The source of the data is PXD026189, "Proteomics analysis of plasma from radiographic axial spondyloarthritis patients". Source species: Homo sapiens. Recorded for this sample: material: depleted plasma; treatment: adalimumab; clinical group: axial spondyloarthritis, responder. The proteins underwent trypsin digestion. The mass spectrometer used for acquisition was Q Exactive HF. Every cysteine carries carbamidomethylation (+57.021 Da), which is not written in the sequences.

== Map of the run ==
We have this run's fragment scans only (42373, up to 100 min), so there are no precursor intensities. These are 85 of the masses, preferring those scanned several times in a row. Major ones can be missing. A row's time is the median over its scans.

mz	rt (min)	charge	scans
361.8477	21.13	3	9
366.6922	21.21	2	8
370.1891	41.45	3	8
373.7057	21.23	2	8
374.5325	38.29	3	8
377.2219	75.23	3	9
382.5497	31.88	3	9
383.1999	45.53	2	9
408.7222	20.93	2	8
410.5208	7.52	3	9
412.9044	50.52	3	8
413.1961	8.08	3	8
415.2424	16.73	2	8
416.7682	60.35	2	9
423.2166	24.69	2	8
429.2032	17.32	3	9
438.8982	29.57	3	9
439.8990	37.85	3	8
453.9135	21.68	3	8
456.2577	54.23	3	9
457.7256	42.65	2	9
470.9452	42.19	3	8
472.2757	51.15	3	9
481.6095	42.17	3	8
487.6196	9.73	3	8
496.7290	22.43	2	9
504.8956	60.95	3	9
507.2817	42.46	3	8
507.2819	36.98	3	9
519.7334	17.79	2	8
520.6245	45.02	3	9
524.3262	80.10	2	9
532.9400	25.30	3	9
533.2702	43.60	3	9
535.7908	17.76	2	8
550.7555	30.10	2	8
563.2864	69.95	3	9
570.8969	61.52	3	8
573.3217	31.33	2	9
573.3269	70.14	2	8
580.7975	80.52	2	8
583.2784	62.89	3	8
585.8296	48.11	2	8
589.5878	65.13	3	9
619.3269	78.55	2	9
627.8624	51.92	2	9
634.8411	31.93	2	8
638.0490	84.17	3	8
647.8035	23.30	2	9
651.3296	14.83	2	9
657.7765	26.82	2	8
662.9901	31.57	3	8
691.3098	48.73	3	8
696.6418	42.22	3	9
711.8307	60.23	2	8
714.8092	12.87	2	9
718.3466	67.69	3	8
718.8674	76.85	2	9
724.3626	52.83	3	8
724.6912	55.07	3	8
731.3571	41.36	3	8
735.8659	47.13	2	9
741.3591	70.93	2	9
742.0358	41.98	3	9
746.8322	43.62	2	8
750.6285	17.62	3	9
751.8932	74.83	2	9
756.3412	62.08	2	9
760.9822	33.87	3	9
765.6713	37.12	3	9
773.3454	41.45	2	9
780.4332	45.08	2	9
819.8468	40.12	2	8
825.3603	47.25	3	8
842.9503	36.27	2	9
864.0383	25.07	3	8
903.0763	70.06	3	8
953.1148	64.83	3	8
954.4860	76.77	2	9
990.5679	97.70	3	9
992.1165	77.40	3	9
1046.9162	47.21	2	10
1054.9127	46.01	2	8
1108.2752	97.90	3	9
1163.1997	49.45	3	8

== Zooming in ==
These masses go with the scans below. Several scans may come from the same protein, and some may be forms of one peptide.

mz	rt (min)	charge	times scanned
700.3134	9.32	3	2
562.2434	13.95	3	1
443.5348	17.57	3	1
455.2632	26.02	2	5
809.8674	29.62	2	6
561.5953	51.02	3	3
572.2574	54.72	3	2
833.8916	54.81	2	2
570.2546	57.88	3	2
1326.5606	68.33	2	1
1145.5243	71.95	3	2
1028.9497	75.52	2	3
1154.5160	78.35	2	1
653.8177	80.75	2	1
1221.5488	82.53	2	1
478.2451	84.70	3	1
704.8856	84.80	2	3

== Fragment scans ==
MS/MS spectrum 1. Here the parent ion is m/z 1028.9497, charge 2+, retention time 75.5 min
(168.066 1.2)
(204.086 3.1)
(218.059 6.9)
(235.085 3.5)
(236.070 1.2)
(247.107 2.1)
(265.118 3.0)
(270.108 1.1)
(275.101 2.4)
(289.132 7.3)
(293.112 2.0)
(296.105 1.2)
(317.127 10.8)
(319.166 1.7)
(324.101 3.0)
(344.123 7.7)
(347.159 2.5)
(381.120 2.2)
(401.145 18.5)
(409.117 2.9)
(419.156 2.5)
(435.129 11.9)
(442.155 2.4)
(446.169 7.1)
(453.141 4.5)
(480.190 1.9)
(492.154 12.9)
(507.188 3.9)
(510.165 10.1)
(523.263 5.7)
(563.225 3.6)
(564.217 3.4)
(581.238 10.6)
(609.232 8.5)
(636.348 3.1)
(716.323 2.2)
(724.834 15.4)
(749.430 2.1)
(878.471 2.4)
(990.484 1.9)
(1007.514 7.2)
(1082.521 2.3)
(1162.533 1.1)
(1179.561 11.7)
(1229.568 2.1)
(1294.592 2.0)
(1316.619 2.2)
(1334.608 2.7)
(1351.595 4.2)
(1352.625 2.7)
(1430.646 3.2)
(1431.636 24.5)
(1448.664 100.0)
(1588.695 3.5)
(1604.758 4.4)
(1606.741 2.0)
Candidates, best first:
1. EYCGVPGDGDEELLRFSN - very high
From: Protein AMBP (AMBP, P02760)
Fragment annotation: CG internal = 218.059; a2 = 265.118; PGD internal = 270.108; b2-H2O = 275.101; b2 = 293.112; YC-CO internal = 296.105; CGV internal = 317.127; YC internal = 324.101; YCG internal = 381.120; b3-H2O = 435.129; PGDGD internal = 442.155; b3 = 453.141; YCGV internal = 480.190; b4-H2O = 492.154; b4 = 510.165; y4 = 523.263; a5 = 581.238; b5 = 609.232; y5 = 636.348; y13-NH3(2+) = 716.323; y13(2+) = 724.834; y6 = 749.430; y7 = 878.471; y8-NH3 = 990.484; y8 = 1007.514; y10-NH3 = 1162.533; y10 = 1179.561; y11 = 1294.592; y13-H2O = 1430.646; y13-NH3 = 1431.636; y13 = 1448.664; y15 = 1604.758

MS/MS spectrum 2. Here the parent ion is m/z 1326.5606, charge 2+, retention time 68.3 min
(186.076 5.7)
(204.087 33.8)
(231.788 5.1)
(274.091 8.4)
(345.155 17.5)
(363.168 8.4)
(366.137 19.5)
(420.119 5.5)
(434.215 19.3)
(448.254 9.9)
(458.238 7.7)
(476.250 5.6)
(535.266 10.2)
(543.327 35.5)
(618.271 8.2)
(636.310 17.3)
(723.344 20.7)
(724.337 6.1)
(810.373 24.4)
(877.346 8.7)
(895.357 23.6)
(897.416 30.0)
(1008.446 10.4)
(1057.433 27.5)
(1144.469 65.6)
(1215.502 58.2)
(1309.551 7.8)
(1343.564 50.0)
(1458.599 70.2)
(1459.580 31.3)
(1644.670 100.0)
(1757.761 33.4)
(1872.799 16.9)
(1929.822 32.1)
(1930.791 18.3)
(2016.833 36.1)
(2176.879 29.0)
Candidates, best first:
1. FGGTICSGDIWDQASCSSSTTCVR - very high
From: Complement component C8 alpha chain (C8A, P07357)
Fragment annotation: b4-H2O = 345.155; b4 = 363.168; CSGD internal = 420.119; y3 = 434.215; a5 = 448.254; b5-H2O = 458.238; b5 = 476.250; y4 = 535.266; b6-H2O = 618.271; y5 = 636.310; y6 = 723.344; y7 = 810.373; b9-H2O = 877.346; b9 = 895.357; y8 = 897.416; b10 = 1008.446; y9 = 1057.433; y10 = 1144.469; y11 = 1215.502; b12 = 1309.551; y12 = 1343.564; y13 = 1458.599; y14 = 1644.670; y15 = 1757.761; y16 = 1872.799; y17 = 1929.822; b19 = 2016.833; y19 = 2176.879

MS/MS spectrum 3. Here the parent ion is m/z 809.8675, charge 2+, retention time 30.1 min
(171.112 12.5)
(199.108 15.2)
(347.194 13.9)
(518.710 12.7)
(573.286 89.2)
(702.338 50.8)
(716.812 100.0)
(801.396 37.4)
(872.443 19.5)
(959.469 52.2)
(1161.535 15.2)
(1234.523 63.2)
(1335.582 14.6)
Candidates, best first:
1. VSPTDCSAVEPEAEK - very high
From: Histidine-rich glycoprotein (HRG, P04196)
Fragment annotation: AV internal = 171.112; PT internal = 199.108; y3 = 347.194; y5 = 573.286; y6 = 702.338; y13(2+) = 716.812; y7 = 801.396; y8 = 872.443; y9 = 959.469; y11 = 1234.523; y12 = 1335.582

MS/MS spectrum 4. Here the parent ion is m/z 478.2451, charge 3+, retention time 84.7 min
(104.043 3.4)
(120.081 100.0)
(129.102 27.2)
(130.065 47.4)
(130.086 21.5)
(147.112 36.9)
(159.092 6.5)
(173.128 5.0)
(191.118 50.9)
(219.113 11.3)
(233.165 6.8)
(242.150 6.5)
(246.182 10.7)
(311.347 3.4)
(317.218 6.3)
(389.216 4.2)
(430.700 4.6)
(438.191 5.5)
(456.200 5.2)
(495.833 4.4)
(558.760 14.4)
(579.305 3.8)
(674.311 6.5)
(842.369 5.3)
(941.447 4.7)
Candidates, best first:
1. AFIQLWAFDAVK with an aluminium ion in place of three protons (+23.958 Da); the site is not settled - high
From: Protein AMBP (AMBP, P02760)
Fragment annotation: immonium F = 120.081; y1-H2O = 129.102; y1-NH3 = 130.086; y1 = 147.112; immonium W = 159.092; a2 = 191.118; b2 = 219.113; IQ internal = 242.150; y2 = 246.182; y3 = 317.218; FIQ internal = 389.216; y7(2+) = 430.700; y4-H2O = 438.191; y4 = 456.200; y6 = 674.311; y7-H2O = 842.369

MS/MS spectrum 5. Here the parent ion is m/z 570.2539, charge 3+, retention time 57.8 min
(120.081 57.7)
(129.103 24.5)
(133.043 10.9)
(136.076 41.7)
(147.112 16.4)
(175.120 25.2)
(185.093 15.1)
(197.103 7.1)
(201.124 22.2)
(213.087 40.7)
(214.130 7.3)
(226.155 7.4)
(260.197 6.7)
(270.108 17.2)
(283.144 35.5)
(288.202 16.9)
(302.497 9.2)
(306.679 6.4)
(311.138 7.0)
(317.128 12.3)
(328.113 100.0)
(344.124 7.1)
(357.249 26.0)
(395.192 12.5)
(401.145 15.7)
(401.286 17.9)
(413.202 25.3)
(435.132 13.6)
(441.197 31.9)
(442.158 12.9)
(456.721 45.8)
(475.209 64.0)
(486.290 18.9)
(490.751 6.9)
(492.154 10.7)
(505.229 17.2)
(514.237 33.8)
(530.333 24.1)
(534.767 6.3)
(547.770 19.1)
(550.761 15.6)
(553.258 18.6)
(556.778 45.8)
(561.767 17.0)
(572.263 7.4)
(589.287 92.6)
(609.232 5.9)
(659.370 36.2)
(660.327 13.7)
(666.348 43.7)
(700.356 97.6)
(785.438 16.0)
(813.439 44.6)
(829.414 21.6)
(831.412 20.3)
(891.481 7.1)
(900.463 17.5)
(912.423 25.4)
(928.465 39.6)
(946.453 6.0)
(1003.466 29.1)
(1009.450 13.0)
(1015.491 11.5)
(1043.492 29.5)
Against scan 1, the neutral mass is about 348.14 Da lighter. Shared peaks include that scan's b5. Moved by the same mass: scan 1's y4 to 175.120 (y1 here), y5 to 288.202 (y2 here), y6 to 401.286 (y3 here), y7 to 530.333 (y4 here), y8 to 659.370 (y5 here).
Candidates, best first:
1. EYCGVPGDGDEELLR - very high
From: Protein AMBP (AMBP, P02760)
Fragment annotation: immonium C(cam) = 133.043; immonium Y = 136.076; y1 = 175.120; y2 = 288.202; y3 = 401.286; b3-H2O = 435.132; b4-H2O = 492.154; y4 = 530.333; y10(2+) = 550.761; b5 = 609.232; y5 = 659.370; y7 = 831.412; y8 = 946.453; y9 = 1003.466

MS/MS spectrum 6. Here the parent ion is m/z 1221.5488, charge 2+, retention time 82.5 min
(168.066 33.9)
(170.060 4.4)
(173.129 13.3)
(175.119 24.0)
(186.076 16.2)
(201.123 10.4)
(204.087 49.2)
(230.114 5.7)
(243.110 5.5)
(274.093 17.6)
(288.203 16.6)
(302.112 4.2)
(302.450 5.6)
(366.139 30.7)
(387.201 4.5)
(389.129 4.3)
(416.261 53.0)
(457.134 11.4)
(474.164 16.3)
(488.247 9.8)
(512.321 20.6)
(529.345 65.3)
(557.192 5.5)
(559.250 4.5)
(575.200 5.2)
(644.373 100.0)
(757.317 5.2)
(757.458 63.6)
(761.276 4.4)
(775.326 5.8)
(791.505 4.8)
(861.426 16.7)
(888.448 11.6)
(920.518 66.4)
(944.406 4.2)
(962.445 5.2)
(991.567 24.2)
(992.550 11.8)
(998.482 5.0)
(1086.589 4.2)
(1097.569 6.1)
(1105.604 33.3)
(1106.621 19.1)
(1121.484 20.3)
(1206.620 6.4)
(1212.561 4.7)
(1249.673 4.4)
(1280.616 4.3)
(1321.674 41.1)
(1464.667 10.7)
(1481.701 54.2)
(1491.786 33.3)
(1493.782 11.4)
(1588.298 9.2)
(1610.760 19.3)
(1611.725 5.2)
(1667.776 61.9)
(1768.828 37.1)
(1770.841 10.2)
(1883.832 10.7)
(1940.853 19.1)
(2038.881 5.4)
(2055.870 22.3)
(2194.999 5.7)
Candidates, best first:
1. SLWN[Deamidated]GDTGECTDNAYIDIQLR - very high
From: Kininogen-1 (KNG1, P01042)
Fragment annotation: a2 = 173.129; y1 = 175.119; b2 = 201.123; y2 = 288.203; WN[Deamidated] internal = 302.112; b3 = 387.201; N[Deamidated]GDT internal = 389.129; y3 = 416.261; WN[Deamidated]GD internal = 474.164; y4-NH3 = 512.321; y4 = 529.345; b5 = 559.250; y5 = 644.373; b7-H2O = 757.317; y6 = 757.458; b7 = 775.326; y7 = 920.518; y8 = 991.567; y9 = 1105.604; y19(2+) = 1121.484; y11 = 1321.674; y12-NH3 = 1464.667; y12 = 1481.701; y13 = 1610.760; y14 = 1667.776; y15 = 1768.828; y16 = 1883.832; y17 = 1940.853; y18-NH3 = 2038.881; y18 = 2055.870

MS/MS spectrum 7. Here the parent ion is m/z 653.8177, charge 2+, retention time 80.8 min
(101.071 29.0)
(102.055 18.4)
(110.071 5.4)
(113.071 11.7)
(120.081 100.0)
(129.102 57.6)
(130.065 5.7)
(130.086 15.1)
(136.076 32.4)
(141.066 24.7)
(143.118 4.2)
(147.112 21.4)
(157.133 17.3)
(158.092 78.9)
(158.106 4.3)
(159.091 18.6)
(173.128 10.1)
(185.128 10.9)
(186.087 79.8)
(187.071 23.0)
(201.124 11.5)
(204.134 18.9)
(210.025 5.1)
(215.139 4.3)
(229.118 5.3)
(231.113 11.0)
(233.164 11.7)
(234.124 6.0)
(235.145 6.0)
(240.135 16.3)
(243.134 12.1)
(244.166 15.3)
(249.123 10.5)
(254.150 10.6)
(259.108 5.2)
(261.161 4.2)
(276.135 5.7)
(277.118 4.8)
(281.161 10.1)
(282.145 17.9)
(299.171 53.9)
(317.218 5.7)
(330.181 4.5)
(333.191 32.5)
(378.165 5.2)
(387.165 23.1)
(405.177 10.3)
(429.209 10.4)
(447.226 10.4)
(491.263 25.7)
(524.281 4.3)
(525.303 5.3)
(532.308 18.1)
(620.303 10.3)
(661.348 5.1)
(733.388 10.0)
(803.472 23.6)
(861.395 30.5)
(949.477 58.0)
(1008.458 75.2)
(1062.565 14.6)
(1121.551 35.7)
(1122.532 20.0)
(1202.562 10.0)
Candidates, best first:
1. NALFCLD[Dehydrated]SAWK - high
From: Alpha-2-macroglobulin (A2M, Q7SIH1, Bos taurus), a common contaminant
Fragment annotation: immonium F = 120.081; y1-H2O = 129.102; y1-NH3 = 130.086; y1 = 147.112; AL-CO internal = 157.133; a2 = 158.092; immonium W = 159.091; AL internal = 185.128; b2 = 186.087; LF-CO internal = 233.164; LF internal = 261.161; b3-H2O = 281.161; b3-NH3 = 282.145; b3 = 299.171; y2 = 333.191; b4-NH3 = 429.209; y4 = 491.263; y7 = 861.395; y8 = 1008.458; y9 = 1121.551

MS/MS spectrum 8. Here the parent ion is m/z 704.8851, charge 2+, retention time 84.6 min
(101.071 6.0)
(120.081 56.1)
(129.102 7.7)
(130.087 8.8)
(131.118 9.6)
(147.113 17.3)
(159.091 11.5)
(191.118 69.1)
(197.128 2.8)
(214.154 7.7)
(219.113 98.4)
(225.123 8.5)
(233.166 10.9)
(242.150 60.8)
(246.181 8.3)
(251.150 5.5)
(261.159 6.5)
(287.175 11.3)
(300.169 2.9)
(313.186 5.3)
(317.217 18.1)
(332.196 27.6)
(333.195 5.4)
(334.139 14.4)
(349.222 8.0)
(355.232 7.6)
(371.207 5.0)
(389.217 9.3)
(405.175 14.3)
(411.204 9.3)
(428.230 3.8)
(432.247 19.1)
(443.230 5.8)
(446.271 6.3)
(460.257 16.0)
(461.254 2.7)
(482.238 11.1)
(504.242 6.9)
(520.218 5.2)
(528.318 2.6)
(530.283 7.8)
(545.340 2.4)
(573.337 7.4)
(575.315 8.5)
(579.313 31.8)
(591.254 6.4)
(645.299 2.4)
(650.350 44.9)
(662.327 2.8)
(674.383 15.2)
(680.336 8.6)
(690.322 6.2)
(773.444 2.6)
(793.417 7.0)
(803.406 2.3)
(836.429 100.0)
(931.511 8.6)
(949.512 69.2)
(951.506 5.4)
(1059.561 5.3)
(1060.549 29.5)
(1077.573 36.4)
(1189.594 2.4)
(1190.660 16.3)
Against scan 4, the neutral mass is about 23.96 Da lighter. Recurring here: that scan's b2, y1, y2 and y3. Shifted by that mass: that scan's y4 to 432.247, y6 to 650.350.
Candidates, best first:
1. AFIQLWAFDAVK - very high
From: Protein AMBP (AMBP, P02760)
Fragment annotation: immonium Q = 101.071; immonium F = 120.081; y1-H2O = 129.102; y1-NH3 = 130.087; y1 = 147.113; immonium W = 159.091; a2 = 191.118; IQ-CO internal = 214.154; b2 = 219.113; FI-CO internal = 233.166; IQ internal = 242.150; y2 = 246.181; FI internal = 261.159; LW internal = 300.169; y3 = 317.217; b3 = 332.196; AFD internal = 334.139; IQL internal = 355.232; LWA internal = 371.207; FIQ internal = 389.217; AFDA internal = 405.175; QLW internal = 428.230; y4 = 432.247; b4-NH3 = 443.230; b4 = 460.257; WAFD internal = 520.218; y9-H2O(2+) = 530.283; b5 = 573.337; y5 = 579.313; y6 = 650.350; y7 = 836.429; y8-H2O = 931.511; y8 = 949.512; y9-H2O = 1059.561; y9-NH3 = 1060.549; y9 = 1077.573; y10 = 1190.660
Apparently also in the isolation window: LHTEAQIQEEGTVVELTGR (3+, m/z 704.03): b2 = 251.150; y4 = 446.271; y5 = 575.315; y6 = 674.383; b6 = 680.336; b7 = 793.417

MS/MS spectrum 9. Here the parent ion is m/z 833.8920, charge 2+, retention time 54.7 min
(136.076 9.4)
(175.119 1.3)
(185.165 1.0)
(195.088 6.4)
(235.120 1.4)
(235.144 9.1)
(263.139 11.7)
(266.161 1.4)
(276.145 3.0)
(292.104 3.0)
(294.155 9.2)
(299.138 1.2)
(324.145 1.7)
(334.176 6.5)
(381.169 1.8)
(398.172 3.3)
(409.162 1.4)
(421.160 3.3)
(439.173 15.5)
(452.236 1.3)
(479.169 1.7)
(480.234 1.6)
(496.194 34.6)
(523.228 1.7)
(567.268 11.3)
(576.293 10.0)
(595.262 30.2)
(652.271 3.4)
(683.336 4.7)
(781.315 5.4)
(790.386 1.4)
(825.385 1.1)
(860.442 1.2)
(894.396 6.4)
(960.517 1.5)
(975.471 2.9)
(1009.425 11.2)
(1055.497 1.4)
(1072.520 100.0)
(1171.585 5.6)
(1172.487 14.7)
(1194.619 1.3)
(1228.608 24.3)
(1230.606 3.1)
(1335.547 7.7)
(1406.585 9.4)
Candidates, best first:
1. DWHGVPGQVDAAMAGR - very high
From: Vitronectin (VTN, P04004)
Fragment annotation: y1 = 175.119; HG internal = 195.088; HGV internal = 294.155; WH internal = 324.145; WHG internal = 381.169; b3-H2O = 421.160; b3 = 439.173; WHGV internal = 480.234; b4 = 496.194; a5 = 567.268; y6 = 576.293; b5 = 595.262; y14(2+) = 683.336; y8 = 790.386; precursor-NH3(2+) = 825.385; y10 = 975.471; y11-NH3 = 1055.497; y11 = 1072.520; y12 = 1171.585; y13 = 1228.608

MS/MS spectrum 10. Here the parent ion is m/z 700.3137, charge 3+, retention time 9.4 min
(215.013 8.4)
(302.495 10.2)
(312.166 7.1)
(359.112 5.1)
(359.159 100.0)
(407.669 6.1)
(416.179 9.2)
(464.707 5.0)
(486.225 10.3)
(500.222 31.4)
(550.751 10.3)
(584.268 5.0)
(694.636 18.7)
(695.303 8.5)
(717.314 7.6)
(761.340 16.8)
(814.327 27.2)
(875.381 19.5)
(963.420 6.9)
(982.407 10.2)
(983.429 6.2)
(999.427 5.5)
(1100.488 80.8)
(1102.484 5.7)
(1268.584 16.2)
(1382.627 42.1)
Candidates, best first:
1. RRECDNPAPQNGGASCPGR - high
From: Complement component C8 alpha chain (C8A, P07357)
Fragment annotation: y3-NH3 = 312.166; b5(2+) = 359.159; b6-NH3(2+) = 407.669; b6(2+) = 416.179; b7(2+) = 464.707; b8(2+) = 500.222; y11(2+) = 550.751; b4-H2O = 584.268; precursor-NH3(3+) = 694.636; b5 = 717.314; y8 = 761.340; b6-NH3 = 814.327; y9 = 875.381; b8-NH3 = 982.407; y11 = 1100.488; y13 = 1268.584; y14 = 1382.627

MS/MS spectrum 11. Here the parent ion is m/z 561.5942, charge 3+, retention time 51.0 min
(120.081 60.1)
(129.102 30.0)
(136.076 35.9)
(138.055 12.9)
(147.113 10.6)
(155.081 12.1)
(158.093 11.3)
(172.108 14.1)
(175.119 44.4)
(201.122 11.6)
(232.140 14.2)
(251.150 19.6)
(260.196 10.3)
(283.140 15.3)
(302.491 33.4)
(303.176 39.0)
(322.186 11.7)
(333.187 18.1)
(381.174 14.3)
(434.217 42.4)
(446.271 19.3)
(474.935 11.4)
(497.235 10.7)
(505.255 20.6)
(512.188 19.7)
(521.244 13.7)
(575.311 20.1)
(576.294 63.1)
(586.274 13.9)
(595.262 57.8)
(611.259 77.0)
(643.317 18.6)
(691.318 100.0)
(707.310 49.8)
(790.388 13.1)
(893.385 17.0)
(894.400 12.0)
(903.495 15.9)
Compared with scan 9, the neutral mass is about 15.99 Da heavier. The peaks in common include that scan's y1, y6 and y8. Shifted by that mass: that scan's b4 to 512.188, b5 to 611.259.
Candidates, best first:
1. DW[Oxidation]HGVPGQVDAAMAGR - low
2. DWHGVP[Oxidation]GQVDAAMAGR - very low
Too few site-determining ions to place the modification firmly.
From: Vitronectin (VTN, P04004), if the peptide is right
Fragment annotation, taking the likeliest candidate: PG internal = 155.081; y1-NH3 = 158.093; y1 = 175.119; y2 = 232.140; PGQ internal = 283.140; y3 = 303.176; y4 = 434.217; PGQVD internal = 497.235; y5 = 505.255; b4 = 512.188; y6 = 576.294; b5 = 611.259; y7 = 691.318; y8 = 790.388; b8 = 893.385

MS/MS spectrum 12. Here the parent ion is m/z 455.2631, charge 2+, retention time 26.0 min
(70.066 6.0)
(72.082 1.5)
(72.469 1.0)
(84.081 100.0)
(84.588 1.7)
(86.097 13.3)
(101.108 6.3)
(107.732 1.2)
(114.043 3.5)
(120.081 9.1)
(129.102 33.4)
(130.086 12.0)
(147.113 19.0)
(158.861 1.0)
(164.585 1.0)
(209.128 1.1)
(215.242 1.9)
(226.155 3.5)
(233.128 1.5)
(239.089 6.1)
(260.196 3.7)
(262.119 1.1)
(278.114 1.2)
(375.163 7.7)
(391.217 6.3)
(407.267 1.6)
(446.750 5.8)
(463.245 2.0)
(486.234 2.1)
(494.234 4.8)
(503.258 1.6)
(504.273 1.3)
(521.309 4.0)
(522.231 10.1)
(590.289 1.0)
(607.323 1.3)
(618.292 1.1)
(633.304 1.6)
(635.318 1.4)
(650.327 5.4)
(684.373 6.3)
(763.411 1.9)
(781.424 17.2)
Candidates, best first:
1. KPYNFLK - very high
From: Complement component C8 alpha chain (C8A, P07357)
Fragment annotation: immonium P = 70.066; immonium K-NH3 = 84.081; immonium L/I = 86.097; a1 = 101.108; immonium F = 120.081; y1-H2O = 129.102; y1-NH3 = 130.086; y1 = 147.113; b2-NH3 = 209.128; b2 = 226.155; y2 = 260.196; NF internal = 262.119; YN internal = 278.114; PYN internal = 375.163; y6(2+) = 391.217; y3 = 407.267; precursor-NH3(2+) = 446.750; b4-NH3 = 486.234; b4 = 503.258; y4-NH3 = 504.273; y4 = 521.309; PYNF internal = 522.231; b5-NH3 = 633.304; PYNFL internal = 635.318; b5 = 650.327; y5 = 684.373; b6 = 763.411; y6 = 781.424

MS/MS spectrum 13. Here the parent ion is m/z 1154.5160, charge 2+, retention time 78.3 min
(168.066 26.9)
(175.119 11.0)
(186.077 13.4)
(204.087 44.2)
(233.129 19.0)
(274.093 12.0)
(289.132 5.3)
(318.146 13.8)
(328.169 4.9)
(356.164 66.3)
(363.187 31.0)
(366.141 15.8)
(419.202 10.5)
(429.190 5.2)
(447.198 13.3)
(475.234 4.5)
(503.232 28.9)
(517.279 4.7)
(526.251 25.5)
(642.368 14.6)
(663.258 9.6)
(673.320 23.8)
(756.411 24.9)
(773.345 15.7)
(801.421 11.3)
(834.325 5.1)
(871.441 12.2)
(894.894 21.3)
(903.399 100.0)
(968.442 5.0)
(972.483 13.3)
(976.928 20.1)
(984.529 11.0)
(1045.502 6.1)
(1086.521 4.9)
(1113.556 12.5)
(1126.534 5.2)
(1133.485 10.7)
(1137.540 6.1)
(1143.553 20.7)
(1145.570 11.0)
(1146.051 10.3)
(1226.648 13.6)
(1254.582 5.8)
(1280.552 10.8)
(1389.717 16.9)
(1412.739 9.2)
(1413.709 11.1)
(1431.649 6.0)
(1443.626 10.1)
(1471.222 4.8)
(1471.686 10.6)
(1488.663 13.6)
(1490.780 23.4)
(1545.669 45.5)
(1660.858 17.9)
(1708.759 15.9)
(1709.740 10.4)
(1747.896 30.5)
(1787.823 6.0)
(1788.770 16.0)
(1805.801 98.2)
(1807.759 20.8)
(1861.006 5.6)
Candidates, best first: not identified

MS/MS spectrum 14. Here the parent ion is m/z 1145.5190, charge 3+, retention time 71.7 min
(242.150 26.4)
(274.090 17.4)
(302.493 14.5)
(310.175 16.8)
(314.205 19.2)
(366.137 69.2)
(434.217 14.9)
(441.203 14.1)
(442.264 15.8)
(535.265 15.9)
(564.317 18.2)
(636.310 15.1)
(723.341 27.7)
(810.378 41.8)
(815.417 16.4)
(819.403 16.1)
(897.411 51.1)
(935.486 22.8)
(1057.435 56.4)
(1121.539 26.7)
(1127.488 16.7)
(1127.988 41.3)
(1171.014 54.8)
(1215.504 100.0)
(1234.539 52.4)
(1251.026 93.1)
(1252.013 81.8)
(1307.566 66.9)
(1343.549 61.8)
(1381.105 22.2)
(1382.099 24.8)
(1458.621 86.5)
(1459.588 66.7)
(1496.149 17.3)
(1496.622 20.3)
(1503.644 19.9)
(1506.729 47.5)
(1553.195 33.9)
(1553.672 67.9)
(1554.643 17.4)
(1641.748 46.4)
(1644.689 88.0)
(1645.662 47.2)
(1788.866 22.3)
Candidates, best first:
1. SLLQPN[Deamidated]KFGGTICSGDIWDQASCSSSTTCVR isolated at M+1 - moderate
2. SLLQPN[Deamidated]KFGGTICSGDIWDQ[Deamidated]ASCSSSTTCVR - very low
From: Complement component C8 alpha chain (C8A, P07357)
Fragment annotation, taking the likeliest candidate: b3 = 314.205; y3 = 434.217; b4 = 442.264; y4 = 535.265; y5 = 636.310; y6 = 723.341; y7 = 810.378; y8 = 897.411; y9 = 1057.435; y11 = 1215.504; y12 = 1343.549; y25-NH3(2+) = 1382.099; y27(2+) = 1496.622; y14 = 1644.689

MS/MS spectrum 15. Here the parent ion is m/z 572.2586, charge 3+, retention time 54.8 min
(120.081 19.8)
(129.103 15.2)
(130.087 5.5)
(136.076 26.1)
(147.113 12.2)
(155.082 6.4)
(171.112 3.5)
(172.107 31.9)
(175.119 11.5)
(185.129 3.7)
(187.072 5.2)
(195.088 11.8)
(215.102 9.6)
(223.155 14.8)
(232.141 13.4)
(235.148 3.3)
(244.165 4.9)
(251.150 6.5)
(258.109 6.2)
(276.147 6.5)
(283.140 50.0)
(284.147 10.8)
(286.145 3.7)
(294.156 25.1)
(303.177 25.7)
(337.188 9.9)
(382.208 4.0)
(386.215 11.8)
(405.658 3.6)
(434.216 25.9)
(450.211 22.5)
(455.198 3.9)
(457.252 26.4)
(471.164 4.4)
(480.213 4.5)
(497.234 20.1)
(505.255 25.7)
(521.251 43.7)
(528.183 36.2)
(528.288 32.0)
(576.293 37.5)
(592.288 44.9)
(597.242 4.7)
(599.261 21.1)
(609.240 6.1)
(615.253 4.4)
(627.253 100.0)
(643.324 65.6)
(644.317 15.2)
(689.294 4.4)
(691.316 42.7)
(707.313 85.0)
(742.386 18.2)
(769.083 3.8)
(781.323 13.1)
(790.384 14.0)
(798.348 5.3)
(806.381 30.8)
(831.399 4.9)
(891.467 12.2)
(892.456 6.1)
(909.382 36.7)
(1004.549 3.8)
Candidates, best first:
1. DW[Dioxidation]HGVPGQVDAAM[Oxidation]AGR - high
From: Vitronectin (VTN, P04004)
Fragment annotation: PG internal = 155.082; y1 = 175.119; DA internal = 187.072; HG internal = 195.088; VD internal = 215.102; y2 = 232.141; DAA internal = 258.109; PGQ internal = 283.140; HGV internal = 294.156; y3 = 303.177; VPGQ internal = 382.208; y4-CH4SO = 386.215; y4 = 450.211; b8(2+) = 455.198; y5-CH4SO = 457.252; b3 = 471.164; PGQVD internal = 497.234; y5 = 521.251; b4 = 528.183; y6-CH4SO = 528.288; y6 = 592.288; a5 = 599.261; b5-H2O = 609.240; b5 = 627.253; y7 = 707.313; y8-CH4SO = 742.386; b7 = 781.323; y8 = 806.381; b8 = 909.382

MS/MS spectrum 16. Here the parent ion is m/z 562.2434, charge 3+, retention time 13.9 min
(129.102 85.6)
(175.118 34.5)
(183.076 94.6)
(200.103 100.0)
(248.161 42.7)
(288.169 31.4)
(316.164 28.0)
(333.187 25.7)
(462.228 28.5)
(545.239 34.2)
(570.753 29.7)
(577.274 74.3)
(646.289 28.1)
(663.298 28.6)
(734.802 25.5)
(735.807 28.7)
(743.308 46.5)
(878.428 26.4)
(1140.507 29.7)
Candidates, best first:
1. AQCGQDFQCKETGR - very high
From: Complement component C8 alpha chain (C8A, P07357)
Fragment annotation: y1 = 175.118; b2-NH3 = 183.076; b2 = 200.103; y3-NH3 = 316.164; y3 = 333.187; y4 = 462.228; y9(2+) = 570.753; y11(2+) = 663.298; y12-NH3(2+) = 734.802; y12(2+) = 743.308; y9 = 1140.507

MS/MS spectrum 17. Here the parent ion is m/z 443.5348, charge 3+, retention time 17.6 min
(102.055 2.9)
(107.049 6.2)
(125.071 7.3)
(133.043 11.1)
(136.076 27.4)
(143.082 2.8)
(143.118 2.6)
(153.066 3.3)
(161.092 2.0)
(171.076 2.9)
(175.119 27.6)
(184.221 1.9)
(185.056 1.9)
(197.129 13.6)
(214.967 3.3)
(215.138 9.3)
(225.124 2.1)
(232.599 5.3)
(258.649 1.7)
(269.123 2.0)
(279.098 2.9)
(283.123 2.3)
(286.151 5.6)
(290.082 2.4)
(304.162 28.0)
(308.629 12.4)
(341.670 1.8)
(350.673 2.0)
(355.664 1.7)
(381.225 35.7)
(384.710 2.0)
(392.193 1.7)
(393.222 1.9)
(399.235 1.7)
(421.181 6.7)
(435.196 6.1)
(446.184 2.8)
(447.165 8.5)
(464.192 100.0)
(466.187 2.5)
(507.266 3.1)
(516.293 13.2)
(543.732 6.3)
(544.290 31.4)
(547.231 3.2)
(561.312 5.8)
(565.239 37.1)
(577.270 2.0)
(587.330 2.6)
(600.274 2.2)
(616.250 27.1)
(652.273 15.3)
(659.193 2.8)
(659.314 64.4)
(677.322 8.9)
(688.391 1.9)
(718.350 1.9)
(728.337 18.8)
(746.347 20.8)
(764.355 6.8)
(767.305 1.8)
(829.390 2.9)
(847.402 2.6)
Candidates, best first:
1. ELRYDSTCER - very high
From: Complement component C8 alpha chain (C8A, P07357)
Fragment annotation: a1 = 102.055; immonium C(cam) = 133.043; immonium Y = 136.076; y1 = 175.119; a2 = 215.138; b2-H2O = 225.124; y3(2+) = 232.599; YD internal = 279.098; y4(2+) = 283.123; y2-H2O = 286.151; CE internal = 290.082; y2 = 304.162; b3-H2O = 381.225; b3 = 399.235; RYD internal = 435.196; y3-H2O = 446.184; y3-NH3 = 447.165; y3 = 464.192; y8(2+) = 543.732; b4-H2O = 544.290; y4-H2O = 547.231; y4 = 565.239; y9(2+) = 600.274; y5 = 652.273; b5-H2O = 659.314; b5 = 677.322; b6-H2O = 746.347; b6 = 764.355; y6 = 767.305

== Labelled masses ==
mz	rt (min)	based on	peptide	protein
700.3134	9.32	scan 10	RRECDNPAPQNGGASCPGR	C8A
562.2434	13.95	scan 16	AQCGQDFQCKETGR	C8A
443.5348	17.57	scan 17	ELRYDSTCER	C8A
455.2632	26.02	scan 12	KPYNFLK	C8A
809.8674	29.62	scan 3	VSPTDCSAVEPEAEK	HRG
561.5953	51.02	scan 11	DW[Oxidation]HGVPGQVDAAMAGR (uncertain)	VTN, if the peptide is right
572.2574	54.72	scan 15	DW[Dioxidation]HGVPGQVDAAM[Oxidation]AGR	VTN
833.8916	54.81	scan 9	DWHGVPGQVDAAMAGR	VTN
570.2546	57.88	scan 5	EYCGVPGDGDEELLR	AMBP
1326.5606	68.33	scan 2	FGGTICSGDIWDQASCSSSTTCVR	C8A
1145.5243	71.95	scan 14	SLLQPN[Deamidated]KFGGTICSGDIWDQASCSSSTTCVR isolated at M+1 (modification uncertain)	C8A
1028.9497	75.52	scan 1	EYCGVPGDGDEELLRFSN	AMBP
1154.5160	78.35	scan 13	unknown	-
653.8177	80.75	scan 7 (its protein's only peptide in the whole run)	NALFCLD[Dehydrated]SAWK	A2M of Bos taurus, a contaminant (rests on one peptide)
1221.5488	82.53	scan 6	SLWN[Deamidated]GDTGECTDNAYIDIQLR	KNG1
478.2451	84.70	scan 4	AFIQLWAFDAVK, carrying an aluminium ion in place of three protons (+23.958 Da) at an undetermined site	AMBP
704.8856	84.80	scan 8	AFIQLWAFDAVK	AMBP

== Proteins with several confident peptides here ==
- Scans 1, 4, 5 and 8: 3 peptides of Protein AMBP (AMBP, P02760). These scans cover residues 298-309 and 335-352 of its 352 residues.
- Scans 2, 10, 12, 14, 16 and 17: 6 peptides of Complement component C8 alpha chain (C8A, P07357). These scans cover residues 62-92, 94-107, 187-196, 208-214 and 559-577 of its 584 residues.